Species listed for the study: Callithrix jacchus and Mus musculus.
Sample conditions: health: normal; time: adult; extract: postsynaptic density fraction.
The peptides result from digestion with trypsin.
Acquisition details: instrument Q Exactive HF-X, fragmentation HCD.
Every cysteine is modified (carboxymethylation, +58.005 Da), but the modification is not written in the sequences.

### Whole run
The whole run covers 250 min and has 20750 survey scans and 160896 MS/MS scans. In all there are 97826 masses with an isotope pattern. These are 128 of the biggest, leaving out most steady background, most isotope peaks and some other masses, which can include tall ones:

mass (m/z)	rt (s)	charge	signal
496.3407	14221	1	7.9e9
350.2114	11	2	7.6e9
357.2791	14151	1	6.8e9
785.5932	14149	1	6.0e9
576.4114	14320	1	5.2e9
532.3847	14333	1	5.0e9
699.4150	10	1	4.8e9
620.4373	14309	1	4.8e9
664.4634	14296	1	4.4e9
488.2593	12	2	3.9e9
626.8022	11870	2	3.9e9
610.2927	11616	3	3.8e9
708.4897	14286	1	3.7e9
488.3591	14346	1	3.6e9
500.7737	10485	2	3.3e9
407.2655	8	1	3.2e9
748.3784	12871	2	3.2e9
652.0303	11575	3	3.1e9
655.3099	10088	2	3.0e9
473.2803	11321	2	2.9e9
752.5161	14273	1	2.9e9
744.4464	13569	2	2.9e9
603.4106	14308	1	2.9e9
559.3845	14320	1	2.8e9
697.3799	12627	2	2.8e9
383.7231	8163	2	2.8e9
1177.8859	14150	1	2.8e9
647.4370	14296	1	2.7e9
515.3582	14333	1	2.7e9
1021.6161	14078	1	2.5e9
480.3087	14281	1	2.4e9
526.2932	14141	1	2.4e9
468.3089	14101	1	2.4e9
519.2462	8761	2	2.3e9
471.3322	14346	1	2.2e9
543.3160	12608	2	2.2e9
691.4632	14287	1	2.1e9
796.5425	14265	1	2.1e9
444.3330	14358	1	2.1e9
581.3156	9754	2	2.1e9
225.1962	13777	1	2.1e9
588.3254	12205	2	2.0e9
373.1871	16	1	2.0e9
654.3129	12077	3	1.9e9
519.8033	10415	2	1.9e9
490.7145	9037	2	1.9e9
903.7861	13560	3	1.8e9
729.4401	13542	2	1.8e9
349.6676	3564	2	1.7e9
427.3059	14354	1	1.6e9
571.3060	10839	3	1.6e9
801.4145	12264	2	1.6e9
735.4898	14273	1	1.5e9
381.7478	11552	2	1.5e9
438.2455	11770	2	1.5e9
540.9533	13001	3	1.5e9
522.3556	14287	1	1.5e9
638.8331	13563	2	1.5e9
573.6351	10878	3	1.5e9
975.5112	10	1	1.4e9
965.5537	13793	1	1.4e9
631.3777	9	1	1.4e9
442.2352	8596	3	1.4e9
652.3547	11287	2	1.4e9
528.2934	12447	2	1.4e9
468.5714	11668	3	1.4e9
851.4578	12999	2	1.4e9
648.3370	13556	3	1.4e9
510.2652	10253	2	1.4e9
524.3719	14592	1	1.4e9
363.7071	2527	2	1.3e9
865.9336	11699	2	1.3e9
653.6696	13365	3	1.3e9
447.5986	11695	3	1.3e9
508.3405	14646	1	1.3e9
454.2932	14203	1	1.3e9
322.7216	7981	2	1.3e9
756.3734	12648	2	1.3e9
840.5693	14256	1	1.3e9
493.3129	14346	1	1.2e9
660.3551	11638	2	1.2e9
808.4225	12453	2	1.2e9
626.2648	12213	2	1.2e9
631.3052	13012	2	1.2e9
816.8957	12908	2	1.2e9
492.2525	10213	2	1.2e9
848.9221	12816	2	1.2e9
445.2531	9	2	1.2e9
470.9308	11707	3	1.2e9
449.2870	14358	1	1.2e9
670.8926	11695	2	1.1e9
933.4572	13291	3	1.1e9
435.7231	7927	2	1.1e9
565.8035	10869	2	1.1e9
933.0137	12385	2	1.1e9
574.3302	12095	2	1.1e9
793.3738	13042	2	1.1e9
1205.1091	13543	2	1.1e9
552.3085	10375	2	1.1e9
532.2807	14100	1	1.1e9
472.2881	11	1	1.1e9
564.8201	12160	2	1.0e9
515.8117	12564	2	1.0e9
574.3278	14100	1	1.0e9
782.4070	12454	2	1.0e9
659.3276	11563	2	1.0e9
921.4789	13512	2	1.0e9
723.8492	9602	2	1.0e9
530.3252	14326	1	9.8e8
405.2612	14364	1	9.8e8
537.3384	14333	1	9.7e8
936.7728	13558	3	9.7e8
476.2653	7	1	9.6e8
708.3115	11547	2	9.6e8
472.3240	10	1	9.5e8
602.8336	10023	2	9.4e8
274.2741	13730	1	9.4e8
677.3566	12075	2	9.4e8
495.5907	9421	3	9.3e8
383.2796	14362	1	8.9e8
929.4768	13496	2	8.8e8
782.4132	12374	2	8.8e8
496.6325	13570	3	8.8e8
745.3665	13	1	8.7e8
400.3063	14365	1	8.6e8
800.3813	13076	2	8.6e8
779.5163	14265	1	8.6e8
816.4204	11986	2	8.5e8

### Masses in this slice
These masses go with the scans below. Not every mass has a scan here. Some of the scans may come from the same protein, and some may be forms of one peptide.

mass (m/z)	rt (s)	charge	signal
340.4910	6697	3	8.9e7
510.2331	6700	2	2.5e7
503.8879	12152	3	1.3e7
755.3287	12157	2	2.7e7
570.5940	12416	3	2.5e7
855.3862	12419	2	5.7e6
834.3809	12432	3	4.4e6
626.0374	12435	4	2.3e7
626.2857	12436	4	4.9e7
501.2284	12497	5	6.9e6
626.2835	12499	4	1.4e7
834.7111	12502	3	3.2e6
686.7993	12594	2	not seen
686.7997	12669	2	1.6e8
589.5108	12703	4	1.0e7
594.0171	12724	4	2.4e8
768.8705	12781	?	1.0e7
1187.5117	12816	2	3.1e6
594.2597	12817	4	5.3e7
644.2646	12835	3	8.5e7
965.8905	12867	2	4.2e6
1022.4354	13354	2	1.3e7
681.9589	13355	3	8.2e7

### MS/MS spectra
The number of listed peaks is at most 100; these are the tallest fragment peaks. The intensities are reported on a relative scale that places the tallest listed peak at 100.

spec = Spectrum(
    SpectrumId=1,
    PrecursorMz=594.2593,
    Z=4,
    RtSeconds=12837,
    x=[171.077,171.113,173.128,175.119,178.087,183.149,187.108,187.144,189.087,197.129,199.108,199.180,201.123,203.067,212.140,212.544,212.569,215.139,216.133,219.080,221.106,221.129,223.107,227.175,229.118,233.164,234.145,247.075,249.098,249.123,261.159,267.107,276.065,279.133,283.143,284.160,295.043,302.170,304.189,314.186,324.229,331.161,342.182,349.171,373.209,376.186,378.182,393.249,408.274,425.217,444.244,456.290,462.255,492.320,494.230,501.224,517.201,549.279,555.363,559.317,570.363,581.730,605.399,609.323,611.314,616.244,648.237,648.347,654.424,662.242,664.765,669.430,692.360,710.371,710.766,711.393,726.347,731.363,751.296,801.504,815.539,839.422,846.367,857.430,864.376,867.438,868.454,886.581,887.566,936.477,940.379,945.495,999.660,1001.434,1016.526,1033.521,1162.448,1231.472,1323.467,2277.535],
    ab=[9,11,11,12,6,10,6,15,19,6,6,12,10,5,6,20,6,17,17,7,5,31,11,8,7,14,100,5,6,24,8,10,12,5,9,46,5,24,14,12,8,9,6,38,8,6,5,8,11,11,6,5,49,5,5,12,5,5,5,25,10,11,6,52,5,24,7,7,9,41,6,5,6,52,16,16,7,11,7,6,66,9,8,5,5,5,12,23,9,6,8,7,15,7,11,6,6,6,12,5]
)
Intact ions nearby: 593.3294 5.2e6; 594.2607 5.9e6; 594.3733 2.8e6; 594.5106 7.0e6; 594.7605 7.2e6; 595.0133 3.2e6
Ions assigned: 234.145 y2 | 710.371 y6 | 609.323 y5 | 462.255 y4 | 662.242 b10(2+) | 349.171 y3 | 216.133 y2-H2O | 710.766 b11(2+) | 501.224 b8(2+) | 1323.467 b10 | 223.107 a2 | 581.730 b9(2+) | 839.422 y7-H2O | 331.161 y3-H2O | 846.367 b7-H2O | 1001.434 b8 | 751.296 b6 | 444.244 y4-H2O | 936.477 y8-H2O | 692.360 y6-H2O | 1162.448 b9 | 376.186 FLN(deam) internal | 342.182 PPF internal | 1033.521 y9-H2O | 864.376 b7 | 517.201 b4 | 857.430 y7
Top hit: YSEHFSIHCCPPFTFLN(deam)SK, probability 99%

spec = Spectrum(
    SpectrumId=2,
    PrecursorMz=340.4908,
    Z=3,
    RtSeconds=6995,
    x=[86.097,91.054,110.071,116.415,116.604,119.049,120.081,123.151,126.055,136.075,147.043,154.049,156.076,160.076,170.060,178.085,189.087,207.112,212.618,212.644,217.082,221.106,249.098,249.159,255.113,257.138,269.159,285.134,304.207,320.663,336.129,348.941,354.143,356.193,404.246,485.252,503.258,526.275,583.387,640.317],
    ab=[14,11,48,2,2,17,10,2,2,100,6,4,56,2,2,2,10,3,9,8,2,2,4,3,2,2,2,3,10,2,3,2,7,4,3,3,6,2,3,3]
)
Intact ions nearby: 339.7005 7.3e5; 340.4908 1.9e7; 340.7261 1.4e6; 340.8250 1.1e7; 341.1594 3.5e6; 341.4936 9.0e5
Ions assigned: 136.075 Y immonium | 156.076 y1 | 110.071 H immonium | 86.097 L/I immonium | 120.081 F immonium | 189.087 SE-CO internal | 503.258 y4 | 356.193 y3 | 640.317 y5 | 285.134 HF internal | 485.252 y4-H2O | 217.082 SE internal | 320.663 y5(2+) | 269.159 y2 | 257.138 HF-CO internal
Top hit: YSEHFSIH, probability 99%

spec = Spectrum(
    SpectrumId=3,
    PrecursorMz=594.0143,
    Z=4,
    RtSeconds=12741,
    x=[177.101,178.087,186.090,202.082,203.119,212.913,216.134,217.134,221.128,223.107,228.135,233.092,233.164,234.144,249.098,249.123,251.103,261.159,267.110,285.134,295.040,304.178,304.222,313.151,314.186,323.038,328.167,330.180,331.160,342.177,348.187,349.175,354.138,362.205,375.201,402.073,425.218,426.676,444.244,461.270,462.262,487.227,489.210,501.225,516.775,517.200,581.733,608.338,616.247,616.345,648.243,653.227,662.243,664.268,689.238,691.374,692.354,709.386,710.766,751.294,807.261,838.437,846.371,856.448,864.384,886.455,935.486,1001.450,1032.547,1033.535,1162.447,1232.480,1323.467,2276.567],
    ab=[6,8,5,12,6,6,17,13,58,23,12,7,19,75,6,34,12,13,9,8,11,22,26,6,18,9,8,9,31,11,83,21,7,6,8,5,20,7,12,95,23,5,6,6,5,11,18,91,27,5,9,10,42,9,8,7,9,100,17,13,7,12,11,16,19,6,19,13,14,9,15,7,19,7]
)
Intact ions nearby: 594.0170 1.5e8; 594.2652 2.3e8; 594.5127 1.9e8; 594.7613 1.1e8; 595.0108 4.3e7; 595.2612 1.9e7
Compared with scan 1, this peptide measures about 0.98 Da lighter. Shared peaks include that scan's b8, b8(2+), b9, b9(2+), b10, b10(2+), b11(2+) and y2. Shifted by that mass: scan 1's y3 to 348.187, y4 to 461.270, y5 to 608.338, y6 to 709.386, y7 to 856.448.
Ions assigned: 709.386 y6 | 461.270 y4 | 608.338 y5 | 348.187 y3 | 234.144 y2 | 221.128 FT-CO internal | 662.243 b10(2+) | 249.123 FT internal | 331.160 y3-NH3 | 223.107 a2 | 935.486 y8-H2O | 233.164 FL-CO internal | 864.384 b7 | 1323.467 b10 | 581.733 b9(2+) | 216.134 y2-H2O | 710.766 b11(2+) | 856.448 y7 | 1162.447 b9 | 1032.547 y9-H2O | 1001.450 b8 | 261.159 FL internal | 751.294 b6 | 838.437 y7-H2O | 228.135 LN internal | 251.103 b2 | 444.244 y4-NH3 | 202.082 NS internal | 846.371 b7-H2O | 517.200 b4 | 653.227 b10-H2O(2+) | 267.110 EH internal | 664.268 b5 | 1033.535 y9-NH3 | 330.180 y3-H2O | 692.354 y6-NH3 | 285.134 HF internal | 375.201 FLN internal | 233.092 b2-H2O | 691.374 y6-H2O | 354.138 SEH internal | 489.210 a4 | 249.098 EH-H2O internal | 362.205 TFL internal | 501.225 b8(2+) | 516.775 y9-H2O(2+)
Top hit: YSEHFSIHCCPPFTFLNSK, probability 99%

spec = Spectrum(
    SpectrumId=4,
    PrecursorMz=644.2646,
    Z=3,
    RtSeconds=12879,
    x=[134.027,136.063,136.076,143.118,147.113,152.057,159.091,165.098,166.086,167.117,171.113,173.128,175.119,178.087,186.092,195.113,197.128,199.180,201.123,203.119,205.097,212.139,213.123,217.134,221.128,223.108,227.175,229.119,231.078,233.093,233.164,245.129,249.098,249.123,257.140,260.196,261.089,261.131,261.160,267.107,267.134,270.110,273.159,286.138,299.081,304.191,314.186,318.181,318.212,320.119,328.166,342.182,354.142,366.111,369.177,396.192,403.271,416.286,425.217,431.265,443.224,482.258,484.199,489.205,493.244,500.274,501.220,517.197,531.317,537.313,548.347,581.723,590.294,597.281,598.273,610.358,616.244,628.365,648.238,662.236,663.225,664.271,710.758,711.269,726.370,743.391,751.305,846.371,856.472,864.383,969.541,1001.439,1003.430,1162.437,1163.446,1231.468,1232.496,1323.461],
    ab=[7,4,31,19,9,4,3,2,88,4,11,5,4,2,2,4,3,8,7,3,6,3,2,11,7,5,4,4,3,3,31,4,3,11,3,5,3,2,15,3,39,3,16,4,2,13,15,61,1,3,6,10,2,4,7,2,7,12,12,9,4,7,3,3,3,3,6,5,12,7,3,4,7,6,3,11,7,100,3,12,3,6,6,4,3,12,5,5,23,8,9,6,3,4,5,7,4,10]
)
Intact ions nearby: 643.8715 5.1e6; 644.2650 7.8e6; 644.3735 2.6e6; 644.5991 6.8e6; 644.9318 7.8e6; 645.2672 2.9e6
Compared with scan 3, the neutral mass is about 442.26 Da lighter. Shared peaks include scan 3's b7, b8, b8(2+), b9, b9(2+), b10, b10(2+) and b11(2+). Moved by the same mass: that scan's y5 to 166.086 (y1 here), y6 to 267.134 (y2 here).
Ions assigned: 166.086 y1 | 267.134 y2 | 136.076 Y immonium | 662.236 b10(2+) | 249.123 y2-H2O | 1323.461 b10 | 864.383 b7 | 590.294 y5-H2O | 1001.439 b8 | 664.271 b5 | 501.220 b8(2+) | 710.758 b11(2+) | 751.305 b6 | 846.371 b7-H2O | 223.108 a2 | 517.197 b4 | 1163.446 b9+i | 443.224 PPFT internal | 581.723 b9(2+) | 1162.437 b9 | 489.205 a4 | 493.244 y4-H2O | 233.093 b2-H2O | 396.192 y3-H2O
Top hit: YSEHFSIHCCPPFTF, probability 99%

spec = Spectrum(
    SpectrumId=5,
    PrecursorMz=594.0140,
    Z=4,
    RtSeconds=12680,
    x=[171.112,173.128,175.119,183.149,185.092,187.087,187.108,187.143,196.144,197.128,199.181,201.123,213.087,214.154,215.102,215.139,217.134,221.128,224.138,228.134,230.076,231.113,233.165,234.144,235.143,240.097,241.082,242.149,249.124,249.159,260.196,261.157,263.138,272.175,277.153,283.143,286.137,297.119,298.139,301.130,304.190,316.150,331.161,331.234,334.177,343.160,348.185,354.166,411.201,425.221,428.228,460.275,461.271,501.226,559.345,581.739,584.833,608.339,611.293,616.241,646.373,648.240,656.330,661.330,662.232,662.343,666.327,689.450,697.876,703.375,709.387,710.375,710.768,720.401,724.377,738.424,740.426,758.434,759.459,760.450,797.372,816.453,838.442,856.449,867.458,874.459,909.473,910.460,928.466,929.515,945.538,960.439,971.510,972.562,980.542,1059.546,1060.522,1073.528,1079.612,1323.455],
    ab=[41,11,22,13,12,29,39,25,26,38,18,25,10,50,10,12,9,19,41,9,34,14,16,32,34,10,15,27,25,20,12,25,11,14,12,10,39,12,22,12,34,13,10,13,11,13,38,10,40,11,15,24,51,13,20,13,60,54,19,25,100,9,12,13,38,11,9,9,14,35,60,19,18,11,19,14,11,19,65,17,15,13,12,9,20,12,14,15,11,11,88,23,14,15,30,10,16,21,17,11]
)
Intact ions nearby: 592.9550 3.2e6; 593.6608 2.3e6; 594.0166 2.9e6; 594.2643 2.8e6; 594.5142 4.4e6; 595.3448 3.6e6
Same precursor as scan 3. The peaks in common include that scan's b10(2+), b11(2+), y2, y3, y4, y5, y6 and y7.
Ions assigned: 709.387 y6 | 608.339 y5 | 461.271 y4 | 348.185 y3 | 662.232 b10(2+) | 234.144 y2 | 710.768 b11(2+) | 581.739 b9(2+) | 501.226 b8(2+) | 838.442 y7-H2O | 331.161 y3-NH3 | 856.449 y7
Top hit: YSEHFSIHCCPPFTFLNSK, probability 99%

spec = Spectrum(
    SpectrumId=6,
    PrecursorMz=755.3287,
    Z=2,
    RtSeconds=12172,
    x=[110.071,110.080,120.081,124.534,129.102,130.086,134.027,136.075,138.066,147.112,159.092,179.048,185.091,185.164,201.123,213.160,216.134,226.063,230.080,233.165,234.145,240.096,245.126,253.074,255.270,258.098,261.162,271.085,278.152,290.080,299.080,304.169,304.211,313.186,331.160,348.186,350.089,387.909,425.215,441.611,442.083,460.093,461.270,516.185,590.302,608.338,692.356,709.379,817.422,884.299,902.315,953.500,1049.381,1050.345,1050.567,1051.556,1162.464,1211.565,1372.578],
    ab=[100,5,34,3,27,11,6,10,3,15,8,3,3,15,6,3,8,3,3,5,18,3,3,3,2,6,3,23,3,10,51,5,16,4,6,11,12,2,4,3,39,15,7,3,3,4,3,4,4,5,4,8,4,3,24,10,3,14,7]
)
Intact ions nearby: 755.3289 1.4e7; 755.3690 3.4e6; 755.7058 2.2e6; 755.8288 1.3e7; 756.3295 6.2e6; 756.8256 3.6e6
Against scan 5, the neutral mass is about 863.38 Da lighter. The peaks in common include scan 5's y2, y3, y4, y5 and y6.
Ions assigned: 110.071 H immonium | 299.080 b2 | 442.083 b3-H2O | 120.081 F immonium | 129.102 y1-H2O | 1050.567 y9 | 271.085 a2 | 234.145 y2 | 460.093 b3 | 147.112 y1 | 1211.565 y10 | 348.186 y3 | 130.086 y1-NH3 | 953.500 y8 | 216.134 y2-H2O | 461.270 y4 | 1372.578 y11 | 331.160 y3-NH3 | 884.299 b7-H2O | 902.315 b7 | 1049.381 b8 | 608.338 y5 | 709.379 y6 | 245.126 PF internal | 1162.464 b9 | 516.185 b8-H2O(2+) | 692.356 y6-NH3
Top hit: HCCPPFTFLNSK, probability 99%

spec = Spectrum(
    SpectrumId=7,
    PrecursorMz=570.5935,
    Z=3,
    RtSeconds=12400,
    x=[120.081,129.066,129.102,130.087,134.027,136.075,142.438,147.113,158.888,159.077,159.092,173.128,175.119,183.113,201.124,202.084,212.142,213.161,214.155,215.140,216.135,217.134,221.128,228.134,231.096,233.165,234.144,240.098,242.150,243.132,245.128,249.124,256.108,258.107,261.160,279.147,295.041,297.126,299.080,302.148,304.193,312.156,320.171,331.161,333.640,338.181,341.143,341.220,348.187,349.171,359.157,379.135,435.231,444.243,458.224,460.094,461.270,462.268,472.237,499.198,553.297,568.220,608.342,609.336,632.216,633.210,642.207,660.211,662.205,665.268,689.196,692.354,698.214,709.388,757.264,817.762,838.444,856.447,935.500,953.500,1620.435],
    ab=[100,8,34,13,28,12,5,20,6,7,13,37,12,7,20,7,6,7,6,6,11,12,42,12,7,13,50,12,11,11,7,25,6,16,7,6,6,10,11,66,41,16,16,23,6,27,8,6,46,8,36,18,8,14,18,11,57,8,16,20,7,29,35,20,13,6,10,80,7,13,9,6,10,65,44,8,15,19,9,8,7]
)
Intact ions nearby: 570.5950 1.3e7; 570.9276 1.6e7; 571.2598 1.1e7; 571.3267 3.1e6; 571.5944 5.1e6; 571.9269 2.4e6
Compared with scan 6, the neutral mass is about 200.12 Da heavier. The peaks in common include scan 6's y1, y2, y3, y4, y5, y6 and y8. Shifted by that mass: scan 6's b2 to 499.198 (b4 here), b3 to 660.211 (b5 here).
Ions assigned: 120.081 F immonium | 660.211 b5 | 709.388 y6 | 461.270 y4 | 234.144 y2 | 348.187 y3 | 757.264 b6 | 221.128 FT-CO internal | 173.128 a2 | 608.342 y5 | 129.102 y1-H2O | 338.181 b3 | 249.124 FT internal | 331.161 y3-NH3 | 499.198 b4 | 147.113 y1 | 201.124 b2 | 856.447 y7 | 379.135 b6(2+) | 320.171 b3-H2O | 838.444 y7-H2O | 444.243 y4-NH3 | 130.087 y1-NH3 | 632.216 a5 | 233.165 FL-CO internal | 217.134 PF-CO internal | 228.134 LN internal | 299.080 HC internal | 216.135 y2-H2O | 460.094 HCC internal | 935.500 y8-H2O | 953.500 y8 | 183.113 b2-H2O | 261.160 FL internal | 245.128 PF internal | 202.084 NS internal | 692.354 y6-NH3
Top hit: SIHCCPPFTFLNSK, probability 99%

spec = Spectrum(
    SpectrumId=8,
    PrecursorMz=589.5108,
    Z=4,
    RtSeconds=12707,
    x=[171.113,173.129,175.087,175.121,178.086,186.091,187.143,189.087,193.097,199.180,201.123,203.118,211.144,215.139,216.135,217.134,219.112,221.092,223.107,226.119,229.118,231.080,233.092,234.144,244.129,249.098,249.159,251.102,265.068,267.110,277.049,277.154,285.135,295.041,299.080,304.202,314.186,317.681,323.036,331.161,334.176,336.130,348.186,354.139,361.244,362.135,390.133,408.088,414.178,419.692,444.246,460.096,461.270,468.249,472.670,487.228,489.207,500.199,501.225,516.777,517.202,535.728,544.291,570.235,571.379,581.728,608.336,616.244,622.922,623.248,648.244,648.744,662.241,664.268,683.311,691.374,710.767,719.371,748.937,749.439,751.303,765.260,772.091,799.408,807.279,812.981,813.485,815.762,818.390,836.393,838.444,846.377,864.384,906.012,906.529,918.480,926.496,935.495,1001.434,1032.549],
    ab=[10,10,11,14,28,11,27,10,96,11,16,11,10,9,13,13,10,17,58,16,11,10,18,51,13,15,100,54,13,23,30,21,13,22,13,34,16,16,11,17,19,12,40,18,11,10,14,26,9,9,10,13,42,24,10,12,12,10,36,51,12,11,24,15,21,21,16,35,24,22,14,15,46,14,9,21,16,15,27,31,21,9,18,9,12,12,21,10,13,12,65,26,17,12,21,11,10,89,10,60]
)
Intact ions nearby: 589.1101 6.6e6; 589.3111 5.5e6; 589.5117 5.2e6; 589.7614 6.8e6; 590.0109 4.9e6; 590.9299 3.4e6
Compared with scan 5, the neutral mass is about 18.01 Da lighter. Recurring here: that scan's b8(2+), b9(2+), b10(2+), b11(2+), y2, y3, y4 and y5. Shifted by that mass: that scan's y6 to 691.374, y7 to 838.444.
Ions assigned: 935.495 y8 | 838.444 y7 | 1032.549 y9 | 223.107 a2 | 251.102 b2 | 234.144 y2 | 516.777 y9(2+) | 662.241 b10(2+) | 461.270 y4 | 348.186 y3 | 501.225 b8(2+) | 846.377 y14(2+) | 468.249 y8(2+) | 267.110 EH internal | 295.041 CC-CO internal | 581.728 b9(2+) | 751.303 b6 | 691.374 y6 | 233.092 b2-H2O | 354.139 SEH internal | 864.384 b7 | 331.161 y3-NH3 | 710.767 b11(2+) | 201.123 SI internal | 608.336 y5 | 249.098 EH-H2O internal | 664.268 b5 | 216.135 y2-H2O | 299.080 HC internal | 460.096 HCC internal | 285.135 HF internal | 489.207 a4 | 517.202 b4 | 836.393 a7 | 336.130 SEH-H2O internal | 323.036 CC internal | 1001.434 b8 | 173.129 SI-CO internal | 444.246 y4-NH3 | 362.135 b3-H2O | 414.178 EHF internal
Top hit: YSEHFSIHCCPPFT(-h2o)FLNSK, probability 90%

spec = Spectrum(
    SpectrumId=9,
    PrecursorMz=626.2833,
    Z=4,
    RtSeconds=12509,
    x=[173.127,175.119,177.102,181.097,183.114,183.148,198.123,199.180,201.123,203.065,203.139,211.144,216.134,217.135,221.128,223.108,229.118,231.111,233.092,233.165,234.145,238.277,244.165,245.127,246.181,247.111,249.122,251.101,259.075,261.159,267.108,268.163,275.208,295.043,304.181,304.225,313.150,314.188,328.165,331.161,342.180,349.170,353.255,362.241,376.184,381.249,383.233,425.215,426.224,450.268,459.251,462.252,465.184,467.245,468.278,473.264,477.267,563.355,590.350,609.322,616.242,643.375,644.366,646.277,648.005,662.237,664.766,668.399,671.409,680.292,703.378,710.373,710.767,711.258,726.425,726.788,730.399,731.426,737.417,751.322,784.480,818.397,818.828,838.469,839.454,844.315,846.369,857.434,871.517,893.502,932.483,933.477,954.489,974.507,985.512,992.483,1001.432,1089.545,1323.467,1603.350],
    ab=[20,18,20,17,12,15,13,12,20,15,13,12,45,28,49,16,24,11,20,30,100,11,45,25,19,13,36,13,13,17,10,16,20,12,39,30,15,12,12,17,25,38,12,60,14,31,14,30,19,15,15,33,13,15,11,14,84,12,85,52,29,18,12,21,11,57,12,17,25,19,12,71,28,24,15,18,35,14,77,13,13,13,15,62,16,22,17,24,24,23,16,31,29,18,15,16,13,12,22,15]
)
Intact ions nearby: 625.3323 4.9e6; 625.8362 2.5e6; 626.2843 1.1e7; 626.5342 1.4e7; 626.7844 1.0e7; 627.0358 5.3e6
Compared with scan 1, the neutral mass is about 128.10 Da heavier. Shared peaks include scan 1's b8, b10, b10(2+) and b11(2+). Shifted by that mass: scan 1's y2 to 362.241 (y3 here), y3 to 477.267 (y4 here), y4 to 590.350 (y5 here), y5 to 737.417 (y6 here), y6 to 838.469 (y7 here).
Ions assigned: 590.350 y5 | 477.267 y4 | 737.417 y6 | 838.469 y7 | 362.241 y3 | 662.237 b10(2+) | 710.767 b11(2+) | 342.180 PPF internal | 1323.467 b10 | 275.208 y2 | 233.092 b2-H2O | 331.161 N(deam)SK internal | 846.369 b7-H2O | 223.108 a2 | 459.251 y4-H2O | 313.150 N(deam)SK-H2O internal | 376.184 FLN(deam) internal | 251.101 b2 | 1001.432 b8 | 703.378 PPFTFL internal
Top hit: YSEHFSIHCCPPFTFLN(deam)SKK, probability 99%

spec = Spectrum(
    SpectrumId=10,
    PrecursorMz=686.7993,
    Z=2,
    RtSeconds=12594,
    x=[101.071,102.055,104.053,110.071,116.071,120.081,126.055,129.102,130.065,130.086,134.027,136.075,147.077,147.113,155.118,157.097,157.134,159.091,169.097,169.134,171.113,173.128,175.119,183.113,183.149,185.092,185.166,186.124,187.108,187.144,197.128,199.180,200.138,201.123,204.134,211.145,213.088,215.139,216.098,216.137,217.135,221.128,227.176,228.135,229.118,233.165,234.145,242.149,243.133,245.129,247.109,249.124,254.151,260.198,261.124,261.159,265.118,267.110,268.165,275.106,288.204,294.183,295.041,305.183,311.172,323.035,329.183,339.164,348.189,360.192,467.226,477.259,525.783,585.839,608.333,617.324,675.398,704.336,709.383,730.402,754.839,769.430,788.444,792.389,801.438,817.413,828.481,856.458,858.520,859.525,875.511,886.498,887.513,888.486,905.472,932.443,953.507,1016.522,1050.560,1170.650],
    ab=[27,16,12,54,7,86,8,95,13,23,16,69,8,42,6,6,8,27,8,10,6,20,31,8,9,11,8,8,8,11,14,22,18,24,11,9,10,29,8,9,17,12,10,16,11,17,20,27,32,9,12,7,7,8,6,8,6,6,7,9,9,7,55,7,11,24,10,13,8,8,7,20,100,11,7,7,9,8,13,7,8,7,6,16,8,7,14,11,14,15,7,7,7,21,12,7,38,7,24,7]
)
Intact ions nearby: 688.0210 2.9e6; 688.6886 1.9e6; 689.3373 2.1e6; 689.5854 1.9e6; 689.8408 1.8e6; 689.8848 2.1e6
Relative to scan 6, this peptide measures about 137.06 Da lighter. Shared peaks include that scan's y1, y2, y3, y5, y6, y8 and y9. Shifted by that mass: scan 6's b3 to 323.035 (b2 here).
Ions assigned: 525.783 y9(2+) | 129.102 y1-H2O | 120.081 F immonium | 295.041 a2 | 147.113 y1 | 953.507 y8 | 1050.560 y9 | 323.035 b2 | 130.086 y1-NH3 | 234.145 y2 | 477.259 y8(2+) | 134.027 a1 | 709.383 y6 | 856.458 y7 | 216.137 y2-H2O | 348.189 y3 | 608.333 y5
Top hit: CCPPFTFLNSK, probability 99%

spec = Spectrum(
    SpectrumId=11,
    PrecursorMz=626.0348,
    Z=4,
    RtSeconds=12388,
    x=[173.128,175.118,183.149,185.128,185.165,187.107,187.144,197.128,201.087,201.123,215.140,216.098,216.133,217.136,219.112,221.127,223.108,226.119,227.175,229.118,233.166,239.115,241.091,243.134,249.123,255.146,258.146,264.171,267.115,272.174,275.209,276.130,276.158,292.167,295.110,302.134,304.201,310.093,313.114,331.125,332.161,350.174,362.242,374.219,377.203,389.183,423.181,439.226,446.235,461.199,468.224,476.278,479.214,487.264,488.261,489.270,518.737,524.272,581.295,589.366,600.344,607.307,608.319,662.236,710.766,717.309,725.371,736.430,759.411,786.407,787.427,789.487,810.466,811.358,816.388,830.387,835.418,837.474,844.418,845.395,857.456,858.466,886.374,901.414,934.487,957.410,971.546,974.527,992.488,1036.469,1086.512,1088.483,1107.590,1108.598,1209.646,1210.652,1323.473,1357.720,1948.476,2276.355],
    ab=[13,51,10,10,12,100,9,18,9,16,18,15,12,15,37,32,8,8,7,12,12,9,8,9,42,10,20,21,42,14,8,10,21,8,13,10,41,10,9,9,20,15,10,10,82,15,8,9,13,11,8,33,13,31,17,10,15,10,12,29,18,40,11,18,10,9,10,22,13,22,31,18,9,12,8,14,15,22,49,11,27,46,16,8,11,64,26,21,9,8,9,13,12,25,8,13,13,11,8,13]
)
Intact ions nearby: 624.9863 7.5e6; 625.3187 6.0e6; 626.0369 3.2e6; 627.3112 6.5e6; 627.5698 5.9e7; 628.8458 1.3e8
Compared with scan 9, this peptide measures about 0.99 Da lighter. Shared peaks include that scan's b10, b10(2+), b11(2+), y2 and y3. Shifted by that mass: that scan's y4 to 476.278, y5 to 589.366, y6 to 736.430, y7 to 837.474.
Ions assigned: 476.278 y4 | 589.366 y5 | 736.430 y6 | 837.474 y7 | 197.128 y5(3+) | 662.236 b10(2+) | 1323.473 b10 | 362.242 y3 | 710.766 b11(2+) | 275.209 y2 | 223.108 a2
Top hit: YSEHFSIHCCPPFTFLNSKK, probability 90%

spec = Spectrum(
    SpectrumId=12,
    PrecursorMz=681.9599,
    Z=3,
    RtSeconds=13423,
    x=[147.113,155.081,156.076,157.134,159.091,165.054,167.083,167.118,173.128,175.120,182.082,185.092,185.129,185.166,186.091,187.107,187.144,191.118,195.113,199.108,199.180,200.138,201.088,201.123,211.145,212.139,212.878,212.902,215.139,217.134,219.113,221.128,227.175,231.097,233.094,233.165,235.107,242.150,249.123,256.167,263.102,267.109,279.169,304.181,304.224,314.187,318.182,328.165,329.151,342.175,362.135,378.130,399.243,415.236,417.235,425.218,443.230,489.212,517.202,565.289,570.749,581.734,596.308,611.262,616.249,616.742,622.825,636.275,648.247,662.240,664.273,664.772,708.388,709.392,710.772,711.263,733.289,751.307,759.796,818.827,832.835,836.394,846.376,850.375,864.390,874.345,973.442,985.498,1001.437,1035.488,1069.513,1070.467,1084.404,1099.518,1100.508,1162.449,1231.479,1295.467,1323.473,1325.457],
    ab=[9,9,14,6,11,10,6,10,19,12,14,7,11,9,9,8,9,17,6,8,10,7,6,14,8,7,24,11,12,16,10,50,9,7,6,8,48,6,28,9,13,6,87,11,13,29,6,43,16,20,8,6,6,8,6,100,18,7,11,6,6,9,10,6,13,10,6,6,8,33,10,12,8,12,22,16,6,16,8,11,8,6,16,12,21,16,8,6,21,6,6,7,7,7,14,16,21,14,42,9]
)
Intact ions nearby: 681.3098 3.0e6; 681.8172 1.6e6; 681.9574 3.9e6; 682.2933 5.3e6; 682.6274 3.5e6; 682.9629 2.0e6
Relative to scan 4, the neutral mass is about 113.09 Da heavier. The peaks in common include that scan's b6, b7, b8, b9, b9(2+), b10, b10(2+) and b11(2+). Moved by the same mass: scan 4's y1 to 279.169 (y2 here).
Ions assigned: 279.169 y2 | 1323.473 b10 | 662.240 b10(2+) | 710.772 b11(2+) | 1001.437 b8 | 864.390 b7 | 443.230 PPFT internal | 846.376 b7-H2O | 1162.449 b9 | 751.307 b6 | 874.345 b14-H2O(2+) | 517.202 b4 | 664.273 b5 | 581.734 b9(2+) | 362.135 b3-H2O | 832.835 b13(2+) | 489.212 a4 | 636.275 a5 | 233.094 b2-H2O | 836.394 a7 | 733.289 b6-H2O
Top hit: YSEHFSIHCCPPFTFL, probability 99%

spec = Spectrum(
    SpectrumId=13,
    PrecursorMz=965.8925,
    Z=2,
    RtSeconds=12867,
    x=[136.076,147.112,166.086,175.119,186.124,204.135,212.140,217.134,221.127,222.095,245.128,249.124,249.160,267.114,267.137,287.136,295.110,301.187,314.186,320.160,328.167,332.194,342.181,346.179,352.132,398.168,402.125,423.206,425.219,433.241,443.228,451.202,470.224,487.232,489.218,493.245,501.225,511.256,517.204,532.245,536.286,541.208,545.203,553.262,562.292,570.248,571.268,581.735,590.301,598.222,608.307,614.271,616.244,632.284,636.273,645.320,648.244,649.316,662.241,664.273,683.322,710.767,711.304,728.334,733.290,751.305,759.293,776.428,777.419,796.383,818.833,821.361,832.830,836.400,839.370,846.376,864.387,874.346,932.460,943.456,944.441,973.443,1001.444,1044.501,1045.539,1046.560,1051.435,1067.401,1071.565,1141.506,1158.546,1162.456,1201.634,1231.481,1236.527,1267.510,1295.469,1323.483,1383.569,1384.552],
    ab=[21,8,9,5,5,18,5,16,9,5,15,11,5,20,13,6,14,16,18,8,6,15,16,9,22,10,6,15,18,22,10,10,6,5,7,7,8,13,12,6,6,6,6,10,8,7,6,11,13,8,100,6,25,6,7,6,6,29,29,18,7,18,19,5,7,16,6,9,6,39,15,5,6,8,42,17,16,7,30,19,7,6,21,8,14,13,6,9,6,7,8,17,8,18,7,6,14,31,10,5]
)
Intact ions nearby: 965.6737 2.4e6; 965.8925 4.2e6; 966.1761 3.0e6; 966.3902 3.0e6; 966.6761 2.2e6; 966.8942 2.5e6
The same neutral mass as scan 4, in a different charge state and at about the same time. The peaks in common include scan 4's b8(2+), b9, b9(2+), b10, b10(2+), b11(2+), y1 and y2.
Ions assigned: 608.307 y5 | 1323.483 b10 | 662.241 b10(2+) | 1001.444 b8 | 136.076 Y immonium | 710.767 b11(2+) | 664.273 b5 | 846.376 b7-H2O | 1162.456 b9 | 751.305 b6 | 864.387 b7 | 342.181 PPF internal | 590.301 y5-H2O | 511.256 y4 | 267.137 y2 | 517.204 b4 | 249.124 y2-H2O | 581.735 b9(2+) | 443.228 PPFT internal | 166.086 y1 | 346.179 PFT internal | 1067.401 y8 | 501.225 b8(2+) | 733.290 b6-H2O | 493.245 y4-H2O | 636.273 a5 | 874.346 b14-H2O(2+) | 759.293 b12(2+) | 832.830 b13(2+) | 1267.510 y10 | 328.167 PFT-H2O internal
Top hit: YSEHFSIHCCPPFTF, probability 99%

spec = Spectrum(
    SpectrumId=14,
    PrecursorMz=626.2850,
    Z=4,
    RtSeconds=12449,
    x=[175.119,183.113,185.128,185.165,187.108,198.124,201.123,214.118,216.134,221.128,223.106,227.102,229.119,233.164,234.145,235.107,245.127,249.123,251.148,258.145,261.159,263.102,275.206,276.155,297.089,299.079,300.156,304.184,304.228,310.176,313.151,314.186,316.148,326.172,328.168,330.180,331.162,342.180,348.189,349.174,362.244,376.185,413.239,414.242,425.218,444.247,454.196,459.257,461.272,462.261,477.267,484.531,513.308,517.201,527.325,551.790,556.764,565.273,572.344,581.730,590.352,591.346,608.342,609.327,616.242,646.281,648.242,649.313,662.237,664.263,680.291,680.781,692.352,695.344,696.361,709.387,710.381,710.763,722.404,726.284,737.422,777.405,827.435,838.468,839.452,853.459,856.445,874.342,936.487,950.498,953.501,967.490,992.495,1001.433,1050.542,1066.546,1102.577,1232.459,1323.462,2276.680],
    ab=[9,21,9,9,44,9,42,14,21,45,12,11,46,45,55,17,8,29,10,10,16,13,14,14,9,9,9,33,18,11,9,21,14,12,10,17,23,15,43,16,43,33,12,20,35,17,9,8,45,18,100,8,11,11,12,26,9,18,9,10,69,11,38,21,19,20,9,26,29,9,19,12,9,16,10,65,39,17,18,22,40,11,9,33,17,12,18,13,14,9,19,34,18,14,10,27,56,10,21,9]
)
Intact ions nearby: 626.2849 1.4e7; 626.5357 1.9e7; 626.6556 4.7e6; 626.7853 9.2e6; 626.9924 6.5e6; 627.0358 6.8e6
The same precursor as scan 9. Shared peaks include that scan's b10(2+), b11(2+), y2, y3, y4, y5, y6 and y7.
Ions assigned: 477.267 y4 | 590.352 y5 | 362.244 y3 | 348.189 FSI internal | 737.422 y6 | 376.185 FLN(deam) internal | 838.468 y7 | 662.237 b10(2+) | 331.162 N(deam)SK internal | 1323.462 b10 | 710.763 b11(2+) | 330.180 FSI-H2O internal | 342.180 PPF internal | 1001.433 b8 | 316.148 LN(deam)S internal | 275.206 y2 | 874.342 b14-H2O(2+) | 223.106 a2 | 517.201 b4 | 581.730 b9(2+) | 664.263 b5 | 313.151 N(deam)SK-H2O internal | 572.344 y5-H2O | 459.257 y4-H2O
Top hit: YSEHFSIHCCPPFTFLN(deam)SKK, probability 98%

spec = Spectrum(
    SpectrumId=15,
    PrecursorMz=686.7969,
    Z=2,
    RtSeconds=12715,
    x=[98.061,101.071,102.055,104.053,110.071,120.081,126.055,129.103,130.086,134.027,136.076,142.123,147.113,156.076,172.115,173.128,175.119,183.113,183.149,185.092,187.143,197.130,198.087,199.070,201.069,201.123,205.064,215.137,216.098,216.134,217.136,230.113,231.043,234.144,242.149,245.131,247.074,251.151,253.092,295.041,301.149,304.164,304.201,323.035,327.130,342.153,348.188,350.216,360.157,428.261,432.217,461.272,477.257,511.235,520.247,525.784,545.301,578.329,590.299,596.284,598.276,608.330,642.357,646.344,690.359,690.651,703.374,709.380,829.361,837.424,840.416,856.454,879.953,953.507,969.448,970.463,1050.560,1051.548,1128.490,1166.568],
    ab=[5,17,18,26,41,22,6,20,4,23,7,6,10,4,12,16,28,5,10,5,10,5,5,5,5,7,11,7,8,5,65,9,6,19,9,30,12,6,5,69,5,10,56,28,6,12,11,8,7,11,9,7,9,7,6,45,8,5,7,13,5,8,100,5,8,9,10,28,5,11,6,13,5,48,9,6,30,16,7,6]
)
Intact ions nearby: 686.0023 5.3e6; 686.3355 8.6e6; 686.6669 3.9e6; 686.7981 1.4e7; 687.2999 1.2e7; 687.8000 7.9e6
Same precursor as scan 10, but 2 min later. The peaks in common include scan 10's y2, y3, y6, y7, y8, y8(2+), y9 and y9(2+).
Ions assigned: 295.041 a2 | 953.507 y8 | 525.784 y9(2+) | 1050.560 y9 | 709.380 y6 | 323.035 b2 | 134.027 a1 | 120.081 F immonium | 129.103 y1-H2O | 234.144 y2 | 856.454 y7 | 348.188 y3 | 147.113 y1 | 477.257 y8(2+) | 590.299 PPFTF internal | 461.272 y4 | 216.134 y2-H2O | 130.086 y1-NH3
Top hit: CCPPFTFLNSK, probability 99%

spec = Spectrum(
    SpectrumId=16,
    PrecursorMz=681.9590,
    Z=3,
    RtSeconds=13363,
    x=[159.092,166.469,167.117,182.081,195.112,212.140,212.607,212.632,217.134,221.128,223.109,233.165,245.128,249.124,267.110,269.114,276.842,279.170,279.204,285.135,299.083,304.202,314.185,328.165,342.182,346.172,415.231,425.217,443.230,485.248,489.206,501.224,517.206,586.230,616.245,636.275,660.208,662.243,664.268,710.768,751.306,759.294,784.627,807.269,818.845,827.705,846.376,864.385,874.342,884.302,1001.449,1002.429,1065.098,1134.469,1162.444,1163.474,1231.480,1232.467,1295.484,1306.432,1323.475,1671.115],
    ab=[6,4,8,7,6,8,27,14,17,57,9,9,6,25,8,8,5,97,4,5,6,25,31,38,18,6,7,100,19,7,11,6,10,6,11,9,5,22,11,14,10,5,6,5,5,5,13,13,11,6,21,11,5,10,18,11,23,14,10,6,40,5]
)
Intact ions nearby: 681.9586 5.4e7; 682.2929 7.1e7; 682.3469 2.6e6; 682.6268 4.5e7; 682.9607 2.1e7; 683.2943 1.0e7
The same precursor as scan 12. Shared peaks include scan 12's b6, b7, b8, b9, b10, b10(2+), b11(2+) and y2.
Ions assigned: 279.170 y2 | 1323.475 b10 | 662.243 b10(2+) | 1001.449 b8 | 443.230 PPFT internal | 342.182 PPF internal | 1162.444 b9 | 710.768 b11(2+) | 864.385 b7 | 846.376 b7-H2O | 664.268 b5 | 874.342 b14-H2O(2+) | 489.206 a4 | 1295.484 a10 | 1134.469 a9 | 517.206 b4 | 751.306 b6 | 223.109 a2 | 636.275 a5 | 485.248 HFSI internal | 501.224 b8(2+) | 759.294 b12(2+)
Top hit: YSEHFSIHCCPPFTFL, probability 99%

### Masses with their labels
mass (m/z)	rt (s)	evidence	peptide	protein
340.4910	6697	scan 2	YSEHFSIH	MOBP
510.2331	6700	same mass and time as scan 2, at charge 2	YSEHFSIH	MOBP
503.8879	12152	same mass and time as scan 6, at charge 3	HCCPPFTFLNSK	MOBP
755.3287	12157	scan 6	HCCPPFTFLNSK	MOBP
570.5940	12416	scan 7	SIHCCPPFTFLNSK	MOBP
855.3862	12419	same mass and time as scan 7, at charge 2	SIHCCPPFTFLNSK	MOBP
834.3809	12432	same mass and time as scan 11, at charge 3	YSEHFSIHCCPPFTFLNSKK	MOBP
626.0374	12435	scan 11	YSEHFSIHCCPPFTFLNSKK	MOBP
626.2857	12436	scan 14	YSEHFSIHCCPPFTFLN(deam)SKK	MOBP
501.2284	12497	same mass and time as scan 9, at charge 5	YSEHFSIHCCPPFTFLN(deam)SKK	MOBP
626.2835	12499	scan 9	YSEHFSIHCCPPFTFLN(deam)SKK	MOBP
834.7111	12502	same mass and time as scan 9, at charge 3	YSEHFSIHCCPPFTFLN(deam)SKK	MOBP
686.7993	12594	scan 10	CCPPFTFLNSK	MOBP
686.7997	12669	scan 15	CCPPFTFLNSK	MOBP
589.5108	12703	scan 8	YSEHFSIHCCPPFT(-h2o)FLNSK	MOBP
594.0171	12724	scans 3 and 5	YSEHFSIHCCPPFTFLNSK	MOBP
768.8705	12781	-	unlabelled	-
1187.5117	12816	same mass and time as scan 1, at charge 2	YSEHFSIHCCPPFTFLN(deam)SK	MOBP
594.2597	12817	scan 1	YSEHFSIHCCPPFTFLN(deam)SK	MOBP
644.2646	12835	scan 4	YSEHFSIHCCPPFTF	MOBP
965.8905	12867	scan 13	YSEHFSIHCCPPFTF	MOBP
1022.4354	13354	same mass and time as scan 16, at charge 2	YSEHFSIHCCPPFTFL	MOBP
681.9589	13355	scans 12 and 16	YSEHFSIHCCPPFTFL	MOBP

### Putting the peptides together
- Scans 1, 2, 3, 4, 5, 6, 7, 8, 9, 10, 11, 12, 13, 14, 15 and 16: 8 peptides of Myelin-associated oligodendrocyte basic protein (MOBP, F6T0D9). These scans cover residues 18-37 of its 81 residues.